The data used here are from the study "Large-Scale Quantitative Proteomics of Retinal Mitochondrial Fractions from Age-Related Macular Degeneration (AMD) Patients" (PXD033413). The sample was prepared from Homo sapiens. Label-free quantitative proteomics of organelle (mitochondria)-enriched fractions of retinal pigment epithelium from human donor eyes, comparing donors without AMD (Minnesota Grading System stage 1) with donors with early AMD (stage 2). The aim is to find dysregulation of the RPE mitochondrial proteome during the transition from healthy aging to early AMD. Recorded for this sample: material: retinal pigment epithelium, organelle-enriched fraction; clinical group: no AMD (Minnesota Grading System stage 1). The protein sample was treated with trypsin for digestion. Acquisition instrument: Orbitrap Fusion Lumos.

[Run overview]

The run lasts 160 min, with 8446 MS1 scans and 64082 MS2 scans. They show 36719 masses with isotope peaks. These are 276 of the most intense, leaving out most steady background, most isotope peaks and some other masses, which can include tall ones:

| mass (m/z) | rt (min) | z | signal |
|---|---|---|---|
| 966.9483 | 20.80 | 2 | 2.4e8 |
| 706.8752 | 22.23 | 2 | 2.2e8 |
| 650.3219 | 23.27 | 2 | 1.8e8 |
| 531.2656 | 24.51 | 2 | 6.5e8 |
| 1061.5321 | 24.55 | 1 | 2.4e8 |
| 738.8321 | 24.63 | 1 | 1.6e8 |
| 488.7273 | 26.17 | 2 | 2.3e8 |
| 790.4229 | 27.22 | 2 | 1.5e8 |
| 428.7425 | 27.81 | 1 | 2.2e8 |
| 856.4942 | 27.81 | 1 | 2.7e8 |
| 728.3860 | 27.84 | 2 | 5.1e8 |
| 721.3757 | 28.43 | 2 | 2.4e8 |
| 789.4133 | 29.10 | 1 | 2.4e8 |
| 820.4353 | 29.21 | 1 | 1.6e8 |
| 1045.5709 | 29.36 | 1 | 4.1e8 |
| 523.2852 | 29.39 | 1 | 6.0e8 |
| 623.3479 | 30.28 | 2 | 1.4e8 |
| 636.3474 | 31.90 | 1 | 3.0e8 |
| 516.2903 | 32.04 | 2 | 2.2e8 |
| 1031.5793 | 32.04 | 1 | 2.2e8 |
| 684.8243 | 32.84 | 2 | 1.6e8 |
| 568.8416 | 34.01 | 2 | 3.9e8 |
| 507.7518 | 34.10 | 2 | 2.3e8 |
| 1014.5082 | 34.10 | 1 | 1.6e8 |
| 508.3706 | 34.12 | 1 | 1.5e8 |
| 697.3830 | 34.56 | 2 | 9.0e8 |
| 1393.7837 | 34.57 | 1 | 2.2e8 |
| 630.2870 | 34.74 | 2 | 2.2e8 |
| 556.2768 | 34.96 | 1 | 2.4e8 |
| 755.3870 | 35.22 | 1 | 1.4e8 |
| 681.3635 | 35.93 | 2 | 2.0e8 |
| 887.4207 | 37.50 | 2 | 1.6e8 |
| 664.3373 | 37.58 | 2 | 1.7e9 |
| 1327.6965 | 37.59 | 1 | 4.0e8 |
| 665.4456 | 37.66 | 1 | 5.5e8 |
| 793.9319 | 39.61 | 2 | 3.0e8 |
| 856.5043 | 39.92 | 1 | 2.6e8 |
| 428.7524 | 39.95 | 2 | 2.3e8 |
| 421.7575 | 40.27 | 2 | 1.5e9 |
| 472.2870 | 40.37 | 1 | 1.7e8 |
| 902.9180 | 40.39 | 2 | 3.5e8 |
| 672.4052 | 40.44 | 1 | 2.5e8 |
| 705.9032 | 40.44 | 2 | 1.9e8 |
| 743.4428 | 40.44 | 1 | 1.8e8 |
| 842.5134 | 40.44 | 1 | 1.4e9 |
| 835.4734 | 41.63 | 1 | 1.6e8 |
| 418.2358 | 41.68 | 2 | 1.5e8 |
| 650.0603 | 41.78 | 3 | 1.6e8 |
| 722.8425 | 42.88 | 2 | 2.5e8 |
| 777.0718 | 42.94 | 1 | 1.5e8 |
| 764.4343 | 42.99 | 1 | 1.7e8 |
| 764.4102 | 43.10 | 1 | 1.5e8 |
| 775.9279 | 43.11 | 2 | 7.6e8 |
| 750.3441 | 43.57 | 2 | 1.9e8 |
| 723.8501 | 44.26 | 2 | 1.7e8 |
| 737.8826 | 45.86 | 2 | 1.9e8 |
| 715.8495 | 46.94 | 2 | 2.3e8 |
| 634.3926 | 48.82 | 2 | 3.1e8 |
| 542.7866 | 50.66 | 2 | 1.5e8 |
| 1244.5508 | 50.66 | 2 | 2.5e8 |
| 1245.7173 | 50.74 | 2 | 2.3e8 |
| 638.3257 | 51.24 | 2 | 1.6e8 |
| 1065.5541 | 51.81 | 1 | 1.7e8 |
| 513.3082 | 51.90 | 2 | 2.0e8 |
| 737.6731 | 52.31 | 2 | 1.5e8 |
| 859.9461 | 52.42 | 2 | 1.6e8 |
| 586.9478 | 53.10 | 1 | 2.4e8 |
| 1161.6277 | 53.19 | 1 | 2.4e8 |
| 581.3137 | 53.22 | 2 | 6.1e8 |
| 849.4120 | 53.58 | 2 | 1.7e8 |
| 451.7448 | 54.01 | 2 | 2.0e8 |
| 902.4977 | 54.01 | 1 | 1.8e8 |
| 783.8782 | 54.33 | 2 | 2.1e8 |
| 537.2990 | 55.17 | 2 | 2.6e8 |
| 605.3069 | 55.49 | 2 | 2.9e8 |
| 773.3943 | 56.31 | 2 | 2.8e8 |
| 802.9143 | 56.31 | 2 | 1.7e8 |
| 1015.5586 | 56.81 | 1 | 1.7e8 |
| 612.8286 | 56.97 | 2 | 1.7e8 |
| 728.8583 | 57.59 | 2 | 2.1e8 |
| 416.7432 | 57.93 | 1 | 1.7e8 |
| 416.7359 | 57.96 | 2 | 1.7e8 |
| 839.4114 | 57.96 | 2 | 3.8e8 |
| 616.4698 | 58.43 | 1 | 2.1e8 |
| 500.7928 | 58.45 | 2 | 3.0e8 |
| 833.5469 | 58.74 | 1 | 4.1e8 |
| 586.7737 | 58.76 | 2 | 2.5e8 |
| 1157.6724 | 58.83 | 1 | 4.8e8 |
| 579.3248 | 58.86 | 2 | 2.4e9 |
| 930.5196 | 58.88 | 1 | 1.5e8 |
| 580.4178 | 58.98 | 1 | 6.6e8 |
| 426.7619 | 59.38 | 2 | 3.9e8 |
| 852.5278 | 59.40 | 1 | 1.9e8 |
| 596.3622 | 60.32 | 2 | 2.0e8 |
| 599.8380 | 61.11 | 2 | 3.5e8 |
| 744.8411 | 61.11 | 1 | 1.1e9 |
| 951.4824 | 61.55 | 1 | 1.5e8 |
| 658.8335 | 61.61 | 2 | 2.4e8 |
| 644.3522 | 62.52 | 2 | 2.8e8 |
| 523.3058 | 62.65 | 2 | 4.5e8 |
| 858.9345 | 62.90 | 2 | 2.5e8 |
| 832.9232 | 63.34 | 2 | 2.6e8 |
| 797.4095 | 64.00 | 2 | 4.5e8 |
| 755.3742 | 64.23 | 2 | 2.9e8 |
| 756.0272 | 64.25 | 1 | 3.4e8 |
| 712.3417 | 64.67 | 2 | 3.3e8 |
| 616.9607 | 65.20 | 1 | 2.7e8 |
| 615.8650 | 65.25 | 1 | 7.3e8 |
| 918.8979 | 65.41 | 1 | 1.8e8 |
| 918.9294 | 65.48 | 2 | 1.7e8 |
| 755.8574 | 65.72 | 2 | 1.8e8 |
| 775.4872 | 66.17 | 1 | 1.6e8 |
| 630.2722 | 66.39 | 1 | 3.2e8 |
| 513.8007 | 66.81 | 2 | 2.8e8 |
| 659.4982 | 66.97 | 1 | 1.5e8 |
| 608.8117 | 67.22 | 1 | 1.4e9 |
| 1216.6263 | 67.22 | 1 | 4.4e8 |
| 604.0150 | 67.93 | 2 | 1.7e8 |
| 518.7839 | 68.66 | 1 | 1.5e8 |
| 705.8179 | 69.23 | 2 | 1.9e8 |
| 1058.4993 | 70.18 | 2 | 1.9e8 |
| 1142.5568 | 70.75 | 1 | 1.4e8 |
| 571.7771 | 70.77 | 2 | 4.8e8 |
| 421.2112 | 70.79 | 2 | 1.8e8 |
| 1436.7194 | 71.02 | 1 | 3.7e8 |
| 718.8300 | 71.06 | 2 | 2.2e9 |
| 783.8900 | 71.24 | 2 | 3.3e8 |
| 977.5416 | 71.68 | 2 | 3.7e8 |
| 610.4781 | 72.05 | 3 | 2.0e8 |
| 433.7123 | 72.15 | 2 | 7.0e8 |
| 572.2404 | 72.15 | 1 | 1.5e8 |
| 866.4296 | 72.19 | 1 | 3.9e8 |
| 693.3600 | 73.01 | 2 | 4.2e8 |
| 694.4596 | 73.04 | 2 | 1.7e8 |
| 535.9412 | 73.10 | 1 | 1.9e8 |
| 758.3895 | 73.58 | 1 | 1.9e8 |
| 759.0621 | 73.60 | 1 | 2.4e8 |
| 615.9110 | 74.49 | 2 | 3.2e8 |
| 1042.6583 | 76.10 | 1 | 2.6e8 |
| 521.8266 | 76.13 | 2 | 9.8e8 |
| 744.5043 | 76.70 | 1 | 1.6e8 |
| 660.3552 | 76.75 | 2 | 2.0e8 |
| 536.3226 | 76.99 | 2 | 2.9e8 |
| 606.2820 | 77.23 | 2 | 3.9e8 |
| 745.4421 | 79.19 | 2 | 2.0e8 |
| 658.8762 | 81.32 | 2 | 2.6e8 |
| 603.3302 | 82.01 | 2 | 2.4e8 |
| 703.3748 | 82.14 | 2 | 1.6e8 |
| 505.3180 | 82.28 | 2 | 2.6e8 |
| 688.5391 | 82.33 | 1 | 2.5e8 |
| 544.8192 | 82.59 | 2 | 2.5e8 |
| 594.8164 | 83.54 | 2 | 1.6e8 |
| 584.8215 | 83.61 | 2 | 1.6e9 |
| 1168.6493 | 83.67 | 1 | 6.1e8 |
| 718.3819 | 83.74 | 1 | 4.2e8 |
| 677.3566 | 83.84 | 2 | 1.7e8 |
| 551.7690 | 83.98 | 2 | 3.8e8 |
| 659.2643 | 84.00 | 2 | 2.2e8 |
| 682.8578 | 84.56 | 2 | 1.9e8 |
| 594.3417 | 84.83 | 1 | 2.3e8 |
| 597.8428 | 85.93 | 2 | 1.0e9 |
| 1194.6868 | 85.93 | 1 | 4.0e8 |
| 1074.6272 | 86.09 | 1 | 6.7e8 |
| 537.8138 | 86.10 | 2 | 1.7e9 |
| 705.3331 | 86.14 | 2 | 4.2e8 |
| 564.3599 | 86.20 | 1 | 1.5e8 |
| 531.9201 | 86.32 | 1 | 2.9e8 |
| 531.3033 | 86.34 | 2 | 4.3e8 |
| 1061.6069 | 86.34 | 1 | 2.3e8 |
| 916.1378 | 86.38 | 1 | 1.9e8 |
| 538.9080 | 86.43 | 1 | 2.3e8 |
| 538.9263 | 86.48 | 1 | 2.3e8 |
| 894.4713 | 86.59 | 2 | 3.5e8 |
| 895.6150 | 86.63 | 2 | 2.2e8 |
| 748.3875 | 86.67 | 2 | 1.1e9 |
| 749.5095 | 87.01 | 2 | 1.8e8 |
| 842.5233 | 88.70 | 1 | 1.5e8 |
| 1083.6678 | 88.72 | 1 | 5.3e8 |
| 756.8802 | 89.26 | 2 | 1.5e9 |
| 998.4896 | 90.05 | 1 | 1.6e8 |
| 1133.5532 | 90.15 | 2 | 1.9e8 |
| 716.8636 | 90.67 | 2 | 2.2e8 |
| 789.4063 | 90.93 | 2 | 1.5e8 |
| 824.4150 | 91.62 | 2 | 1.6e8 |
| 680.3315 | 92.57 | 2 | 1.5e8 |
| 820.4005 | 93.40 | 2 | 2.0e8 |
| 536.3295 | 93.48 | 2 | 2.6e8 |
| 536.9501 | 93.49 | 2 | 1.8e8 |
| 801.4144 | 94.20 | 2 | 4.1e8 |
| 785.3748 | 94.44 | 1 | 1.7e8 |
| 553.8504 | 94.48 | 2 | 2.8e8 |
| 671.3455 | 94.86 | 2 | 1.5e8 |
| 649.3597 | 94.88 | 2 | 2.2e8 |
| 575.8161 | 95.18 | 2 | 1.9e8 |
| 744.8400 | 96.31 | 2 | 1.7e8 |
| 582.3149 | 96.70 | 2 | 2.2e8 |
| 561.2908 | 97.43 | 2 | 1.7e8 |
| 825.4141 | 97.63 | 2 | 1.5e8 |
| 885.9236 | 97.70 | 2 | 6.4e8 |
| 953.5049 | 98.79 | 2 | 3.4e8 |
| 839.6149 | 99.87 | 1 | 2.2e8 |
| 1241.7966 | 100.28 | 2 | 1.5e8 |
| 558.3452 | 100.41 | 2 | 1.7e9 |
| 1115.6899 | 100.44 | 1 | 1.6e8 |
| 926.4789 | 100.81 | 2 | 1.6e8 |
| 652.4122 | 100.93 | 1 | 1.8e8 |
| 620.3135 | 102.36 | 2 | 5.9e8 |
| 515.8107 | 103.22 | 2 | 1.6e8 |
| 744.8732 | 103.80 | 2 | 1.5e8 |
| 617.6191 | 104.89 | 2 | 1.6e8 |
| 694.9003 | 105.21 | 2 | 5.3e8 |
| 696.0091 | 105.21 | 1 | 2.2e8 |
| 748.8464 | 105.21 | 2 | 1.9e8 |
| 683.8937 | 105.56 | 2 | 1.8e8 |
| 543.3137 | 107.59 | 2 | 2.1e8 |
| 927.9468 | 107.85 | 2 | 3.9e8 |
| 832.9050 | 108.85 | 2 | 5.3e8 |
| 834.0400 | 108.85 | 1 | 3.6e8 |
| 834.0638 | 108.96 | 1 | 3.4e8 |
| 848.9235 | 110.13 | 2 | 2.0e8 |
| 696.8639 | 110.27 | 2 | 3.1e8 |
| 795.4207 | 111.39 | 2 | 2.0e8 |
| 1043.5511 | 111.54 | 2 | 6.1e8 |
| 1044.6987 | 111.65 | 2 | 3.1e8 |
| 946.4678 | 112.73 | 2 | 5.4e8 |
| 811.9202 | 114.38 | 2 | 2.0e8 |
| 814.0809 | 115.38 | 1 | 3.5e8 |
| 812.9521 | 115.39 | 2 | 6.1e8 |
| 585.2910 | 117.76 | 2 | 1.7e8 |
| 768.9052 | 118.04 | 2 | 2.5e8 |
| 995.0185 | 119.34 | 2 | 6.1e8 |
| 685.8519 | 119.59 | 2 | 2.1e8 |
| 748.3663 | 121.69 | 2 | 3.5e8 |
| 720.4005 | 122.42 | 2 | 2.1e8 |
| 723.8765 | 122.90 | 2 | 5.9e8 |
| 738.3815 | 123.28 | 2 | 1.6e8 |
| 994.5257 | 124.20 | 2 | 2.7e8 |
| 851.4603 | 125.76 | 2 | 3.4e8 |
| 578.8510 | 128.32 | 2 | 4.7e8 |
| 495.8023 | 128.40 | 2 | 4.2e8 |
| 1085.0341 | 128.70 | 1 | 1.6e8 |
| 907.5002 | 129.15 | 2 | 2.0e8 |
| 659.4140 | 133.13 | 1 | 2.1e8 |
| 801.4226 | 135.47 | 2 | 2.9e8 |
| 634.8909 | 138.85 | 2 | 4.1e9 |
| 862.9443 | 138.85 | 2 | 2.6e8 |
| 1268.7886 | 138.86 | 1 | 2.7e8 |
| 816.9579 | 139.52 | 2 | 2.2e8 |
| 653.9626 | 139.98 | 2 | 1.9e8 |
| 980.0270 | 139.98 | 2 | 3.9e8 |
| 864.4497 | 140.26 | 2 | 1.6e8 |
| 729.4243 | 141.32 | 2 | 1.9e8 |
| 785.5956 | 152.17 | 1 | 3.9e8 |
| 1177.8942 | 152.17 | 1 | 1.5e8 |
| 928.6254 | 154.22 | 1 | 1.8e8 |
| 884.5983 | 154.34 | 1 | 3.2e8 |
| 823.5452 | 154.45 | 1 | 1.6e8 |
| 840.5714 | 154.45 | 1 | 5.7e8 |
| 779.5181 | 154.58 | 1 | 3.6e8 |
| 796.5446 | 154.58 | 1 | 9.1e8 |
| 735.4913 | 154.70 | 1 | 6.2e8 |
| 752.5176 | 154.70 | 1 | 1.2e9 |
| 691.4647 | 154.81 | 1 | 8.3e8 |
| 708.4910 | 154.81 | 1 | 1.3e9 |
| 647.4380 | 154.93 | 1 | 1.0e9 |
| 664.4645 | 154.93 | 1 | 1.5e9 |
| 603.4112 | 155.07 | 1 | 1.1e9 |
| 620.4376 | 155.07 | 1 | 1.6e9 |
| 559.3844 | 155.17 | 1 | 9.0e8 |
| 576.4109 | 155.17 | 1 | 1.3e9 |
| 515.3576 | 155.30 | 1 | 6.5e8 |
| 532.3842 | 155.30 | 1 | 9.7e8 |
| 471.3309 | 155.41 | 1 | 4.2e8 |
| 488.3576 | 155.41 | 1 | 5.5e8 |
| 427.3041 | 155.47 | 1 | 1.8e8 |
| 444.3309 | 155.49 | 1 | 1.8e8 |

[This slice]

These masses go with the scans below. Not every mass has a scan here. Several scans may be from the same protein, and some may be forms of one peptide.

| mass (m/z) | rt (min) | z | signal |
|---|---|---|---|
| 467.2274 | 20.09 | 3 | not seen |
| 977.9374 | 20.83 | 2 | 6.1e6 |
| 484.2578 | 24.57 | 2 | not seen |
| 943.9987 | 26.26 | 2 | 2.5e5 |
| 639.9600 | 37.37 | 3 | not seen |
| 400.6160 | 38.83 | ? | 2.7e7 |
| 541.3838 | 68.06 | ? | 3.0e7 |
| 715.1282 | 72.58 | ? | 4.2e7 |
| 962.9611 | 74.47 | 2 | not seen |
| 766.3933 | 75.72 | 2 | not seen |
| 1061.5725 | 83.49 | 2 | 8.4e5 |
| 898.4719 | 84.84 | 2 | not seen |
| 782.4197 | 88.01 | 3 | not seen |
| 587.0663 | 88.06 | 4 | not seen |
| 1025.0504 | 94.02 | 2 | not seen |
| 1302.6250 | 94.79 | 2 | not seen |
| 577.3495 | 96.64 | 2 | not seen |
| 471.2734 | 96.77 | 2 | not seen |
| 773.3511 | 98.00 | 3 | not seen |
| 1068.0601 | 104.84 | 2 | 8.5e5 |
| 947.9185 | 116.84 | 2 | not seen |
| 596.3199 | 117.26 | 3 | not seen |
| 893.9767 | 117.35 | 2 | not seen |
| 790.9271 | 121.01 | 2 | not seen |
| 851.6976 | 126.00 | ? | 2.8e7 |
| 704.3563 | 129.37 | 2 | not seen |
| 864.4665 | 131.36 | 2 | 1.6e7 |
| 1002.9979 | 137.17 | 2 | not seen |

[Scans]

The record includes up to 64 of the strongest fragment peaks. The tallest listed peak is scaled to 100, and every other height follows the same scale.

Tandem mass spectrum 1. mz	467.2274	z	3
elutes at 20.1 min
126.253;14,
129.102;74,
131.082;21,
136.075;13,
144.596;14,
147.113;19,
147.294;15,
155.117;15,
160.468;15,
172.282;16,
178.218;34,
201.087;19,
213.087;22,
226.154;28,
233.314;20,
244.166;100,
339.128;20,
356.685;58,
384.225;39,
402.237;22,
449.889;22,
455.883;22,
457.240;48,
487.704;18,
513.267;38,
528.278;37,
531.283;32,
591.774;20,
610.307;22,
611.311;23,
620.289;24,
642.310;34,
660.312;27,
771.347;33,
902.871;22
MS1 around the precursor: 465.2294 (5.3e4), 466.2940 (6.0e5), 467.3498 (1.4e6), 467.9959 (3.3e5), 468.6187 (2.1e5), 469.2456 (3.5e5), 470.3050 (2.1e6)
Rank 1: no reliable match

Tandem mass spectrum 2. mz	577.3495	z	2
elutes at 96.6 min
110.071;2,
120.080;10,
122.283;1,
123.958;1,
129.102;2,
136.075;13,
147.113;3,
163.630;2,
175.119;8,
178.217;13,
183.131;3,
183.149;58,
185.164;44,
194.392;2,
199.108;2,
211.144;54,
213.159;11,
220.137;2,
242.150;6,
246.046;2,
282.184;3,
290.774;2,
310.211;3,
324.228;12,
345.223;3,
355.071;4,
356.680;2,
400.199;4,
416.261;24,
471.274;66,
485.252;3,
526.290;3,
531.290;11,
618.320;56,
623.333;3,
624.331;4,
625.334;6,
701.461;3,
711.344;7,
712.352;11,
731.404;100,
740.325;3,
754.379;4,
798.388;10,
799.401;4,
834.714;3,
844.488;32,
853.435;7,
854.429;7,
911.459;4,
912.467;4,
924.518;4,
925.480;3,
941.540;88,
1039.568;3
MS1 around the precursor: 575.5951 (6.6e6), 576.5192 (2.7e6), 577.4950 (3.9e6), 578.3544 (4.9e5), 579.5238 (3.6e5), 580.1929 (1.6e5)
Rank 1: VIPLISDAGLR, 0.99
Assigned peaks: 175.12 (y1); 183.15 (internal IP-CO); 185.16 (a2); 211.14 (internal IP); 213.16 (b2); 242.15 (internal AGL); 310.21 (b3); 324.23 (internal IPL); 345.22 (y3); 416.26 (y4); 471.27 (y9++); 526.29 (internal PLISD); 531.29 (y5); 618.32 (y6); 731.40 (y7); 844.49 (y8); 924.52 (y9-NH3); 941.54 (y9)

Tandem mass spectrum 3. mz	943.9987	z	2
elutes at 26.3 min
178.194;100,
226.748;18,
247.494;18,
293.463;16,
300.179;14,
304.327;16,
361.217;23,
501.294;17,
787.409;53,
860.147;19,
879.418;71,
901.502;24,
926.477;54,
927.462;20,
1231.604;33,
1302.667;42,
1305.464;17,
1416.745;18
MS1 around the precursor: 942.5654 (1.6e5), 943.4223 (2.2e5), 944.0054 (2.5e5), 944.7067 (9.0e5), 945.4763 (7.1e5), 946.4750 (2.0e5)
Rank 1: KQQSIAGSADSKPIDVSR, 0.60
Assigned peaks: 361.22 (y3); 901.50 (y8); 1231.60 (y12); 1302.67 (y13)

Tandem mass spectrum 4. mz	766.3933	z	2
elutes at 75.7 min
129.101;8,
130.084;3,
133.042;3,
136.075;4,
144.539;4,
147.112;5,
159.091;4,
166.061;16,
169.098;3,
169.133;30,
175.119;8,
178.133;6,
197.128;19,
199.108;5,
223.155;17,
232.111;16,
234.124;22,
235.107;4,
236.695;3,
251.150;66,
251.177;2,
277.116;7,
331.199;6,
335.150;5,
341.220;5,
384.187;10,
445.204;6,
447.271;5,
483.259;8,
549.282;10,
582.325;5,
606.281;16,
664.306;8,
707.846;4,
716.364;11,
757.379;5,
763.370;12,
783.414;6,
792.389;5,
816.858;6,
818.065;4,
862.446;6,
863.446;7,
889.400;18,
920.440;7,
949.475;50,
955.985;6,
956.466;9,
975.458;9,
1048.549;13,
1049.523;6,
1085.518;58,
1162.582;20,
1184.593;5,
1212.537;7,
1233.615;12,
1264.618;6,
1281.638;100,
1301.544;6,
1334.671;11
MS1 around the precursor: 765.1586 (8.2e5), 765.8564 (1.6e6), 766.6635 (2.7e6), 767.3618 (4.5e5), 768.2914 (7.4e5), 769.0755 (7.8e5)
Rank 1: LHPVPVPADWMNR, 0.99
Assigned peaks: 159.09 (Imm-W); 169.10 (internal PA); 169.13 (internal PV-CO); 175.12 (y1); 197.13 (internal PV); 223.16 (a2); 251.15 (b2); 445.20 (y7++); 447.27 (b4); 606.28 (y4); 889.40 (y7); 1085.52 (y9); 1184.59 (y10); 1264.62 (y11-NH3); 1281.64 (y11)

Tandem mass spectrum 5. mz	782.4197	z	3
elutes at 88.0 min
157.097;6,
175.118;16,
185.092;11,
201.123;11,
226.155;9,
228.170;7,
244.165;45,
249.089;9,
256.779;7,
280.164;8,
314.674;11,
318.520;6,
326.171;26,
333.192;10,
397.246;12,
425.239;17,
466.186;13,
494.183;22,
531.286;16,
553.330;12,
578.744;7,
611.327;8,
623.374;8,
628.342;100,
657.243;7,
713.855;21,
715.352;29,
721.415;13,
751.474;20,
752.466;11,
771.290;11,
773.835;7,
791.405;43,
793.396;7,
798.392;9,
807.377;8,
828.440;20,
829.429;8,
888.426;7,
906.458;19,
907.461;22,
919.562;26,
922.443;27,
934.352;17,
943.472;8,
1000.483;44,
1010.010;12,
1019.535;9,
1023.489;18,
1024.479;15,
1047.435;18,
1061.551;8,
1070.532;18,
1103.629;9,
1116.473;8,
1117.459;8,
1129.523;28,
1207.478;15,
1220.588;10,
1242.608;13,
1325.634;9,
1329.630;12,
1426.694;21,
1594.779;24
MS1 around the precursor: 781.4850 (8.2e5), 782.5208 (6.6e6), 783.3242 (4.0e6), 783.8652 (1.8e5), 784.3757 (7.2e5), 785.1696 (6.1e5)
Rank 1: VVKPLDVPAPSLEGDLGSTHWK, 0.99
Assigned peaks: 326.17 (internal PLD); 333.19 (y2); 425.24 (internal PLDV); 713.86 (y13++); 715.35 (y6); 751.47 (b7); 828.44 (y7); 919.56 (b9); 943.47 (y8); 1000.48 (y9); 1010.01 (y19++); 1103.63 (b11); 1129.52 (y10); 1242.61 (y11); 1329.63 (y12); 1426.69 (y13); 1594.78 (y15)

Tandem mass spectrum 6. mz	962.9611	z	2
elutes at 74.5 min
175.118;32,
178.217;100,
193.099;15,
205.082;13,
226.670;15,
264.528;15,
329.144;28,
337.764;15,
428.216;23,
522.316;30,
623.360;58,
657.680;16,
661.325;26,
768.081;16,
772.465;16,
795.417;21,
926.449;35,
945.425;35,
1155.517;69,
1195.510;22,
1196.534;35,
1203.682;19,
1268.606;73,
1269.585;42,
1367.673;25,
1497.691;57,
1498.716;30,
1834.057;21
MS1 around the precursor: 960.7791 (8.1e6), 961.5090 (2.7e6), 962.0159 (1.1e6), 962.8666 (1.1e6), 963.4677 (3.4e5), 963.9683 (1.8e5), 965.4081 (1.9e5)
Rank 1: AGAEVNVLNDM(+15.99)GDTPLHR, 0.90
Assigned peaks: 175.12 (y1); 329.14 (b4); 428.22 (b5); 522.32 (y4); 623.36 (y5); 795.42 (y7); 1497.69 (y13)

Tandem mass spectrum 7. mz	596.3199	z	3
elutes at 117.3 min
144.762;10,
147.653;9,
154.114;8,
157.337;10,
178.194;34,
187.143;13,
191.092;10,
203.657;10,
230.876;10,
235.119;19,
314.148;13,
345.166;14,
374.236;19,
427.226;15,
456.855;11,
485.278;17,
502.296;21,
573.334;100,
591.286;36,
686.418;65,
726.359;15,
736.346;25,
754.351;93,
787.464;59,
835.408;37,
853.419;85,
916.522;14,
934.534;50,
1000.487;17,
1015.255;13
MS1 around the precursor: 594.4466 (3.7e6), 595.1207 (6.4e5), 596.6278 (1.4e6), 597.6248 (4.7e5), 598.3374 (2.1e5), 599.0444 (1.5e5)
Rank 1: HPQLDYVFTLAQNLK, 0.99
Assigned peaks: 235.12 (b2); 314.15 (internal AQN); 345.17 (b3-H2O); 374.24 (y3); 427.23 (internal LAQN); 502.30 (y4); 573.33 (y5); 591.29 (b5); 686.42 (y6); 726.36 (a6); 736.35 (b6-H2O); 754.35 (b6); 787.46 (y7); 835.41 (b7-H2O); 853.42 (b7); 916.52 (y8-H2O); 934.53 (y8); 1000.49 (b8)

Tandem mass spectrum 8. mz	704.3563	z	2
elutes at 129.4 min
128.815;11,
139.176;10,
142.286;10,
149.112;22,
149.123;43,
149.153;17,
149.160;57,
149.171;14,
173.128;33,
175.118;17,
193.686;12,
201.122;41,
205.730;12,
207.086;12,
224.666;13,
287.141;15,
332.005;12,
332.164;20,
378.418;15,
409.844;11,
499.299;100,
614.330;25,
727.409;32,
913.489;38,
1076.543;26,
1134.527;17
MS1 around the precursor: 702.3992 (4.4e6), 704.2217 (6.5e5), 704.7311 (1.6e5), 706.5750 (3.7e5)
Rank 1: SLMYWLDPNLR, 0.99
Assigned peaks: 173.13 (a2); 175.12 (y1); 201.12 (b2); 332.16 (b3); 499.30 (y4); 614.33 (y5); 727.41 (y6); 913.49 (y7); 1076.54 (y8)

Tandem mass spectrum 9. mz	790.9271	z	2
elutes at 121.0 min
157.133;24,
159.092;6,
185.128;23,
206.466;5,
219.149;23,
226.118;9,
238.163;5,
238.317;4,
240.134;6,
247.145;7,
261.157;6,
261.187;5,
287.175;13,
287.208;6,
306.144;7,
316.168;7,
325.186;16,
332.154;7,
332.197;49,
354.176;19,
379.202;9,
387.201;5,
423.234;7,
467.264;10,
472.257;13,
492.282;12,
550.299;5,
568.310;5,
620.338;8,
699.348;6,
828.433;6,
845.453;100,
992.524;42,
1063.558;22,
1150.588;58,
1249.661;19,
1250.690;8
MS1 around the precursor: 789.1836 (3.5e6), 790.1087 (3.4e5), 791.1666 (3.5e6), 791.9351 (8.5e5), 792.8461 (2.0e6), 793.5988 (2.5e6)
Rank 1: ALFVSAFPQQLTMK, 0.99
Assigned peaks: 157.13 (a2); 185.13 (b2); 219.15 (internal FV-CO); 226.12 (internal PQ); 247.15 (internal FV); 261.16 (internal LF); 306.14 (internal SAF); 332.20 (b3); 354.18 (internal PQQ); 379.20 (y3); 423.23 (y7++); 467.26 (internal PQQL); 492.28 (y4); 568.31 (internal PQQLT); 620.34 (y5); 699.35 (internal PQQLTM); 828.43 (y7-NH3); 845.45 (y7); 992.52 (y8); 1063.56 (y9); 1150.59 (y10); 1249.66 (y11)

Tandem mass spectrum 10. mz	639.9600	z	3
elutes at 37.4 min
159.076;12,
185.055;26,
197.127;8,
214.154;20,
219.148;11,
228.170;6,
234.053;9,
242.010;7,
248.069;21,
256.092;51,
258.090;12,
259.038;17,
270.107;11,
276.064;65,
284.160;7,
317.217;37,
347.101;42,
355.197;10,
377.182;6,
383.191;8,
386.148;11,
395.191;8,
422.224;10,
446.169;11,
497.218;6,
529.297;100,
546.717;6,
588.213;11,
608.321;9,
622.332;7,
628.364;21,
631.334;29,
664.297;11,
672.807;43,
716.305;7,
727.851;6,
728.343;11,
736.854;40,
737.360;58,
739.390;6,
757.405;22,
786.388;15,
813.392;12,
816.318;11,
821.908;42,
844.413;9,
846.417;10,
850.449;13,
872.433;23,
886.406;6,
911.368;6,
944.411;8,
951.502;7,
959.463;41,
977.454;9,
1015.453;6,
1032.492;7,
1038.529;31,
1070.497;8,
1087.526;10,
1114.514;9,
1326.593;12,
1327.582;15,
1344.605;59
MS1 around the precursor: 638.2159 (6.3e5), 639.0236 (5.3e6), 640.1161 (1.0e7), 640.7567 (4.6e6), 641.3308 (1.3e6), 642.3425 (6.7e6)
Rank 1: DC(+57.02)AVKPC(+57.02)QSDEVPDGIK, 0.99
Assigned peaks: 197.13 (internal VP); 228.17 (internal VK); 248.07 (a2); 258.09 (internal PC(+57.02)); 270.11 (internal PDG); 276.06 (b2); 317.22 (y3); 347.10 (b3); 383.19 (internal PDGI); 386.15 (internal PC(+57.02)Q); 446.17 (b4); 529.30 (y5); 628.36 (y6); 664.30 (y12-NH3++); 672.81 (y12++); 727.85 (y13-H2O++); 728.34 (y13-NH3++); 736.85 (y13++); 737.36 (y13++ isotope); 739.39 (y7-H2O); 757.41 (y7); 786.39 (y14++); 813.39 (y15-NH3++); 821.91 (y15++); 872.43 (y8); 959.46 (y9); 1070.50 (y10-NH3); 1087.53 (y10); 1326.59 (y12-H2O); 1327.58 (y12-NH3); 1344.61 (y12)

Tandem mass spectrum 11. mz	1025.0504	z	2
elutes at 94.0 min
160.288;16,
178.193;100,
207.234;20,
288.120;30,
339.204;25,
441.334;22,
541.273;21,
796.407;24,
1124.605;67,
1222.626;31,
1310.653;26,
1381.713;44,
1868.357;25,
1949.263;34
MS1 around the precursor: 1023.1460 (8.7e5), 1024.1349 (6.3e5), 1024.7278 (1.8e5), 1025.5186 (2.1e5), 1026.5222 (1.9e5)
Rank 1: LVDLNLAGEPTEGAPVAVQR, 0.60
Assigned peaks: 288.12 (internal TEG); 339.20 (internal APVA); 796.41 (y16-NH3++); 1124.61 (y11); 1310.65 (y13); 1381.71 (y14)

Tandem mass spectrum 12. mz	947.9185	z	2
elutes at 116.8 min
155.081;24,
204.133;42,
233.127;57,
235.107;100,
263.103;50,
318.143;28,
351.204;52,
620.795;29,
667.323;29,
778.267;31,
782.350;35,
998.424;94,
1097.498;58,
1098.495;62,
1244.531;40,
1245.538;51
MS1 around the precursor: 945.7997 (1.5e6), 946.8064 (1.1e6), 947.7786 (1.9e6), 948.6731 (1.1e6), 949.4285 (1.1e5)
Rank 1: DFAGPYFVSEDNMAFGK, 0.90
Assigned peaks: 155.08 (internal GP); 204.13 (y2); 235.11 (a2); 263.10 (b2); 318.14 (internal GPY); 351.20 (y3); 667.32 (y6); 782.35 (y7); 998.42 (y9); 1097.50 (y10); 1098.50 (y10 isotope)

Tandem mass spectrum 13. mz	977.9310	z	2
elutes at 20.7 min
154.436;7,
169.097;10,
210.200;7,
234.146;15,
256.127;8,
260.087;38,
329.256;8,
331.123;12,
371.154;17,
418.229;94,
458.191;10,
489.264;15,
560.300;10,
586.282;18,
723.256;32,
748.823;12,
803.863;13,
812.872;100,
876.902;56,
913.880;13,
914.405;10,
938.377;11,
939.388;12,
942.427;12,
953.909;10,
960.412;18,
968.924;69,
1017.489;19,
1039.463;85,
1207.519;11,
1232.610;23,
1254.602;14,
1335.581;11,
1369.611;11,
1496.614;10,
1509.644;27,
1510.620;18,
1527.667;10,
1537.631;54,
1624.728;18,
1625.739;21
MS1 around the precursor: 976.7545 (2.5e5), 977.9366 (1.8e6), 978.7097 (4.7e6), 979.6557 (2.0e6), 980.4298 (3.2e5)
Rank 1: SDGAPASDSKPGSSEAAPSSK + a sodium ion in place of a proton (+21.982 Da) (site open), 0.90
Assigned peaks: 169.10 (internal AP); 234.15 (y2); 256.13 (internal PAS); 260.09 (b3); 331.12 (b4); 418.23 (y4); 489.26 (y5); 560.30 (y6); 723.26 (b8); 803.86 (y17-H2O++); 812.87 (y17++); 876.90 (y19++); 938.38 (b10); 939.39 (b10 isotope); 968.92 (prec-H2O++); 1017.49 (y11); 1232.61 (y13); 1369.61 (y14); 1509.64 (a17); 1527.67 (y16); 1537.63 (b17); 1624.73 (y17); 1625.74 (y17 isotope)

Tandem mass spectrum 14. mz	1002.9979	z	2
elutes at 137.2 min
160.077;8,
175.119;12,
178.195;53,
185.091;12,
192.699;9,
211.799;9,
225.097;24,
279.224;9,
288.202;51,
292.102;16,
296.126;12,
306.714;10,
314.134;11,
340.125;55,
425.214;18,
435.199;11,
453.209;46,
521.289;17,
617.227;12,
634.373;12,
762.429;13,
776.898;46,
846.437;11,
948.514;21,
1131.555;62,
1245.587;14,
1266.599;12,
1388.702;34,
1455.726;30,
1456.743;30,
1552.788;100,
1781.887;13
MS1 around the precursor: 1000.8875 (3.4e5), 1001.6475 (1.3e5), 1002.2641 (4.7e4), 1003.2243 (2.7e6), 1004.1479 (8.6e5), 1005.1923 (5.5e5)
Rank 1: HSDLPPLNPTSWWADLR, 0.99
Assigned peaks: 175.12 (y1); 225.10 (b2); 288.20 (y2); 340.13 (b3); 425.21 (a4); 435.20 (b4-H2O); 453.21 (b4); 776.90 (y13++); 1131.56 (y9); 1245.59 (y10); 1455.73 (y12); 1552.79 (y13)
Probably mixed in: DPTGMDPDDIWQLSSSLK, charge 2, m/z 1002.96; its peaks: 314.13 (b3); 521.29 (y5); 617.23 (b6); 634.37 (y6); 762.43 (y7); 948.51 (y8); 1388.70 (y12)

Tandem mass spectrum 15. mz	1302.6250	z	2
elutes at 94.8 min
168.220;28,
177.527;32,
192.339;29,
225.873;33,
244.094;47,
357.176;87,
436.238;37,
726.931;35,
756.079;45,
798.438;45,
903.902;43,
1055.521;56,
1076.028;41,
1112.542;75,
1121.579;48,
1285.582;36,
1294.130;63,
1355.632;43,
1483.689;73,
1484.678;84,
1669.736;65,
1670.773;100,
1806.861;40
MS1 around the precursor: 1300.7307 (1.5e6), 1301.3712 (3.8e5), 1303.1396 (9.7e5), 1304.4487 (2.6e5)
Rank 1: DQLVTQLHWQENGPTFSSTPYR, 0.90
Assigned peaks: 244.09 (b2); 357.18 (b3); 798.44 (b7); 1055.52 (y9); 1112.54 (y10); 1121.58 (b9); 1294.13 (prec-NH3++); 1355.63 (y12); 1483.69 (y13)

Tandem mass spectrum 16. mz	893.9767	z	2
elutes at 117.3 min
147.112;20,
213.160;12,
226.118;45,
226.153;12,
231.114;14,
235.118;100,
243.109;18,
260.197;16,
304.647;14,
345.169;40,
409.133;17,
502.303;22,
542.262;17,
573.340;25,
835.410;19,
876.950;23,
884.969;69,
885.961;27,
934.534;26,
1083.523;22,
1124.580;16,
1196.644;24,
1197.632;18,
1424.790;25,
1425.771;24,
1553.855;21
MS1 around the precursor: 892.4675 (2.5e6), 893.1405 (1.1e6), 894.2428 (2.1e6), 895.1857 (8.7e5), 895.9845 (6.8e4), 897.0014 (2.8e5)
The same neutral mass as scan 7, in a different charge state and at about the same time. Recurring here: scan 7's b2, y4, y5 and y8.
Rank 1: HPQLDYVFTLAQNLK, 0.99
Assigned peaks: 147.11 (y1); 226.12 (internal PQ); 235.12 (b2); 243.11 (internal QN); 260.20 (y2); 345.17 (b3-H2O); 502.30 (y4); 542.26 (b9-H2O++); 573.34 (y5); 835.41 (b7-H2O); 884.97 (prec-H2O++); 934.53 (y8); 1083.52 (b9-H2O); 1196.64 (y10); 1424.79 (y12)

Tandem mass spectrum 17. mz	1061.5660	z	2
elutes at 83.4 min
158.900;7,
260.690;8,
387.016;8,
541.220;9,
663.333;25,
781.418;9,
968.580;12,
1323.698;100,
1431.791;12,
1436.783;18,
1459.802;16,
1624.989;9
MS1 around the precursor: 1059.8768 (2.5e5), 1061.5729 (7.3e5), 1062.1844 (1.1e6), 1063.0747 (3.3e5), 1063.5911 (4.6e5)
Rank 1: VSSQGNLIPARPAPAPPLYSS, 0.60
Assigned peaks: 663.33 (y6); 781.42 (b8-H2O); 1323.70 (y13); 1436.78 (y14); 1459.80 (b15)

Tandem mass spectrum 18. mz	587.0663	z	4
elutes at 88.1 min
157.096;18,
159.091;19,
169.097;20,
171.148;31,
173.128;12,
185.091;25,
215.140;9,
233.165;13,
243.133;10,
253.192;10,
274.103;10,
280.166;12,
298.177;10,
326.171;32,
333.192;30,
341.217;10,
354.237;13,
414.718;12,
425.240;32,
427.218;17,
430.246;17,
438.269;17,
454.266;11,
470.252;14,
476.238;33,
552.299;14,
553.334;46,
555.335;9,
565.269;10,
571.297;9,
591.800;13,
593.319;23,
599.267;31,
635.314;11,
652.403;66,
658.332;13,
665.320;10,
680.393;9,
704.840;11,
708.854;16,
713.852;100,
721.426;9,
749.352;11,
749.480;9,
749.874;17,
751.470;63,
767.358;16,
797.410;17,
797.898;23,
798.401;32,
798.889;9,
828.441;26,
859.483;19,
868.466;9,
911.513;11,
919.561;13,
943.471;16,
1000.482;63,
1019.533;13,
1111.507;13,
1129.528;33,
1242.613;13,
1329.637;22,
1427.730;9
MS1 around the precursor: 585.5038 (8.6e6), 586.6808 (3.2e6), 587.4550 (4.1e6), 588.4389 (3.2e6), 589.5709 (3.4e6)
Same neutral mass as scan 5, at another charge and at about the same time. Shared peaks include that scan's y2, y7, y8, y9, y10, y11, y12 and y13++.
Rank 1: VVKPLDVPAPSLEGDLGSTHWK, 0.99
Assigned peaks: 157.10 (internal PS-CO); 159.09 (Imm-W); 169.10 (internal PA); 171.15 (a2); 185.09 (internal PS); 215.14 (internal LE-CO); 243.13 (internal LE); 280.17 (internal PSL-H2O); 298.18 (internal PSL); 326.17 (internal PLD); 333.19 (y2); 414.72 (y7++); 425.24 (internal PLDV); 427.22 (internal PSLE); 454.27 (internal KPLD); 470.25 (y3); 476.24 (y13+++); 565.27 (y10++); 571.30 (y4); 599.27 (internal PSLEGD); 652.40 (b6); 658.33 (y5); 665.32 (y12++); 704.84 (y13-H2O++); 713.85 (y13++); 751.47 (b7); 797.90 (y15++); 798.40 (y15++ isotope); 828.44 (y7); 919.56 (b9); 943.47 (y8); 1000.48 (y9); 1111.51 (y10-H2O); 1129.53 (y10); 1242.61 (y11); 1329.64 (y12)

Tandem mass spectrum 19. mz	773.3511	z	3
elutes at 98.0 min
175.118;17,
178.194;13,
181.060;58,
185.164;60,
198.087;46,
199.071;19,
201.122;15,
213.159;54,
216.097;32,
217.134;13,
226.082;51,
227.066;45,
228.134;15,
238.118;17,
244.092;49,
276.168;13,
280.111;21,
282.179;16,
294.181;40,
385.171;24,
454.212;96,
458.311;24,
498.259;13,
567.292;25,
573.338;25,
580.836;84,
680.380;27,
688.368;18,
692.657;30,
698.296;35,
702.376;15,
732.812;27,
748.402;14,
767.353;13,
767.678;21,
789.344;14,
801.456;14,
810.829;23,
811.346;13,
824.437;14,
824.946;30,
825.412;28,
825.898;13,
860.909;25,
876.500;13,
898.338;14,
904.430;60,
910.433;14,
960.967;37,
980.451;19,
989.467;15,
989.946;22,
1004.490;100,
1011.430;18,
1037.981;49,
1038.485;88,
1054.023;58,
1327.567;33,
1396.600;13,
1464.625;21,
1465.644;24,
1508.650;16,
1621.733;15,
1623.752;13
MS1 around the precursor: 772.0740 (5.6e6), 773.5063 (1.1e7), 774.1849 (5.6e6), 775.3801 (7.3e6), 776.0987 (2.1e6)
Rank 1: QDPGTELLHC(+57.02)ENEDLIC(+57.02)FK, 0.99
Assigned peaks: 216.10 (a2); 226.08 (b2-H2O); 227.07 (b2-NH3); 244.09 (b2); 294.18 (y2); 385.17 (internal PGTE); 454.21 (y3); 498.26 (internal PGTEL); 567.29 (y4); 680.38 (y5); 732.81 (y11++); 767.35 (prec-H2O+++); 767.68 (prec-NH3+++); 810.83 (b14-H2O++); 980.45 (y16-H2O++); 989.47 (y16++); 1037.98 (y17++); 1038.49 (y8); 1327.57 (y10); 1464.63 (y11)

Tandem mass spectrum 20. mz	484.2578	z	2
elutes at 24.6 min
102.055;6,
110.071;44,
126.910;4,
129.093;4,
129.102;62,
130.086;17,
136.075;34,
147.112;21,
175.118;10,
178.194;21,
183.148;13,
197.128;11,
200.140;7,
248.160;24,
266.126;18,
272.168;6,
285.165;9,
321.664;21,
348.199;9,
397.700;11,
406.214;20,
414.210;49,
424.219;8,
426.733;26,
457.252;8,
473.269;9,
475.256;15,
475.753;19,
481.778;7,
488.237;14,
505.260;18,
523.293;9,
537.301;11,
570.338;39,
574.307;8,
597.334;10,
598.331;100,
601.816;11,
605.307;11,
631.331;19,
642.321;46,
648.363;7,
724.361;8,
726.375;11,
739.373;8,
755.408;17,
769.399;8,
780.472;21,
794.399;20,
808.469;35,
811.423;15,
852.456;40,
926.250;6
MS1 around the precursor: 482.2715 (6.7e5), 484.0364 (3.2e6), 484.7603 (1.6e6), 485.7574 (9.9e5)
Rank 1: unknown
Some peaks fit a peptide that may have been co-isolated: RQEALPLHQETK, charge 3, m/z 483.93; its peaks: 147.11 (y1); 248.16 (y2); 285.17 (b2); 414.21 (b3); 505.26 (y4); 598.33 (b5); 642.32 (y5); 755.41 (y6); 808.47 (b7); 852.46 (y7)

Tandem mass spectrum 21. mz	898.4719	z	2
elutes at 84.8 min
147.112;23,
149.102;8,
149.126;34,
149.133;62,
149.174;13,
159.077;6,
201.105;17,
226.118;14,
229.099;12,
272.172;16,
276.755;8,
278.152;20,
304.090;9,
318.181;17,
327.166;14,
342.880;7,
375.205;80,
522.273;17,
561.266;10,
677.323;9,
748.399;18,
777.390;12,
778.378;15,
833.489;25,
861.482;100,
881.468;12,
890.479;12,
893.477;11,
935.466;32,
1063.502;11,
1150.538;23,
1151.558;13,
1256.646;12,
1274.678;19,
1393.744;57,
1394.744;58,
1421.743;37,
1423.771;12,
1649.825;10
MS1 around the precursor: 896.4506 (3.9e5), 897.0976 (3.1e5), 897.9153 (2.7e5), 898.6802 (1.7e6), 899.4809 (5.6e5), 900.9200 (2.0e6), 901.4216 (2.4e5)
Rank 1: YRDTVLLPQTSFPMK, 0.90
Assigned peaks: 147.11 (y1); 201.11 (internal PM-CO); 226.12 (internal PQ); 229.10 (internal PM); 278.15 (y2); 327.17 (internal PQT); 375.21 (y3); 522.27 (y4); 561.27 (internal PQTSF); 748.40 (b6); 833.49 (a7); 861.48 (b7); 935.47 (y8); 1256.65 (b11-H2O); 1274.68 (b11); 1393.74 (a12); 1394.74 (a12 isotope); 1421.74 (b12); 1649.83 (b14)

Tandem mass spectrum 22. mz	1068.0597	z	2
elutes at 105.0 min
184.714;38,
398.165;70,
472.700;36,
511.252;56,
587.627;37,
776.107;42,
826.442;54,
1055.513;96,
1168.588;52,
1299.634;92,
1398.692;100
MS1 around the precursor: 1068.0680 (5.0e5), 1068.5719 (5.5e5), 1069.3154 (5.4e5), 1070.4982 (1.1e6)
Rank 1: LIPGDQIVMINDEPVSAAPR, 0.90
Assigned peaks: 398.17 (internal PGDQ); 511.25 (internal PGDQI); 826.44 (y8); 1055.51 (y10); 1168.59 (y11); 1299.63 (y12); 1398.69 (y13)

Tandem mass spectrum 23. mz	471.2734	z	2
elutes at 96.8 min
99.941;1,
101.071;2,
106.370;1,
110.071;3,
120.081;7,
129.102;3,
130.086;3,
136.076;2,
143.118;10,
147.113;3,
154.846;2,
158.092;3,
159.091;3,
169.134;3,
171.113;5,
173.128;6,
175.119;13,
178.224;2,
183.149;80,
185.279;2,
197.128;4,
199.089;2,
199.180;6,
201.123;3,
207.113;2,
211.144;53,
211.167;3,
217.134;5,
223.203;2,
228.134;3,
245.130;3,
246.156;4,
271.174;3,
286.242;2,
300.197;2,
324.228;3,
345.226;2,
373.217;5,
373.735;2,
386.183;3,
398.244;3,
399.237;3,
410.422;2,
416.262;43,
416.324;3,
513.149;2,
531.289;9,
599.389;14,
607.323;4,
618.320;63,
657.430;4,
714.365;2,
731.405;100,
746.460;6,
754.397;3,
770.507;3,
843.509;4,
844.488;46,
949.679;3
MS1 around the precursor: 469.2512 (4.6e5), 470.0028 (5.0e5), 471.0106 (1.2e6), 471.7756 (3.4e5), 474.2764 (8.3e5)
Compared with scan 2, this peptide measures about 212.15 Da lighter. Recurring here: scan 2's y1, y3, y4, y5, y6, y7 and y8.
Rank 1: PLISDAGLR, 0.99
Assigned peaks: 143.12 (internal GL-CO); 158.09 (y1-NH3); 171.11 (internal GL); 173.13 (internal IS-CO); 175.12 (y1); 183.15 (a2); 201.12 (internal IS); 211.14 (b2); 271.17 (y2-NH3); 324.23 (b3); 345.23 (y3); 399.24 (y4-NH3); 416.26 (y4); 531.29 (y5); 618.32 (y6); 731.41 (y7); 844.49 (y8)

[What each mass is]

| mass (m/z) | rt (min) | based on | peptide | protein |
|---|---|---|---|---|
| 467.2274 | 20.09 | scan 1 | no label | - |
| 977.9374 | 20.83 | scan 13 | SDGAPASDSKPGSSEAAPSSK and a sodium ion in place of a proton (+21.982 Da), position not fixed by the fragments | BASP1 |
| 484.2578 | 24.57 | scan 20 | no label | - |
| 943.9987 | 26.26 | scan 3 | KQQSIAGSADSKPIDVSR (uncertain) | AIMP1, if the peptide is right |
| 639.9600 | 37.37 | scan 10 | DC(+57.02)AVKPC(+57.02)QSDEVPDGIK | ERO1A |
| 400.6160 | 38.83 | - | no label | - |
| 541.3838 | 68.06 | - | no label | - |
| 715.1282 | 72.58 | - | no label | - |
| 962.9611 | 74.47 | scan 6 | AGAEVNVLNDM(+15.99)GDTPLHR | OSBPL1A |
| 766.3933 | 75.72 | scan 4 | LHPVPVPADWMNR | NOTCH2 |
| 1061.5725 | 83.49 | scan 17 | VSSQGNLIPARPAPAPPLYSS (uncertain) | ADAM9, if the peptide is right |
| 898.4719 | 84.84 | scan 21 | YRDTVLLPQTSFPMK | IARS2 |
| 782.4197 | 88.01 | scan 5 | VVKPLDVPAPSLEGDLGSTHWK | SYNM |
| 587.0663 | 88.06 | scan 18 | VVKPLDVPAPSLEGDLGSTHWK | SYNM |
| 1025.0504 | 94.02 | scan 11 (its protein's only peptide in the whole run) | LVDLNLAGEPTEGAPVAVQR (uncertain) | FZD3, if the peptide is right (rests on one peptide) |
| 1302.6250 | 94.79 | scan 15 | DQLVTQLHWQENGPTFSSTPYR | PREB |
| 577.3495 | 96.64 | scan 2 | VIPLISDAGLR | LETMD1 |
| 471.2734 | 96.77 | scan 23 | PLISDAGLR | LETMD1 |
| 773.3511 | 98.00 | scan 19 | QDPGTELLHC(+57.02)ENEDLIC(+57.02)FK | HINT3 |
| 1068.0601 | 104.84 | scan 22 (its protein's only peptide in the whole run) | LIPGDQIVMINDEPVSAAPR | FRMPD4 (rests on one peptide) |
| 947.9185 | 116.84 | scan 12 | DFAGPYFVSEDNMAFGK | TMEM222 |
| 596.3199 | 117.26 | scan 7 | HPQLDYVFTLAQNLK | UTRN |
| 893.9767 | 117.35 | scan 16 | HPQLDYVFTLAQNLK | UTRN |
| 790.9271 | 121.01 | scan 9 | ALFVSAFPQQLTMK | KIAA1217 |
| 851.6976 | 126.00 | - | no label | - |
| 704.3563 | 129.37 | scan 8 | SLMYWLDPNLR | PTDSS1 |
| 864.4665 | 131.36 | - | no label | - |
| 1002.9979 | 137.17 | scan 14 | HSDLPPLNPTSWWADLR | SPNS1 |

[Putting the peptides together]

- Scans 2 and 23: 2 peptides of LETM1 domain-containing protein 1 (LETMD1, Q6P1Q0). These scans cover residues 201-211 of its 360 residues.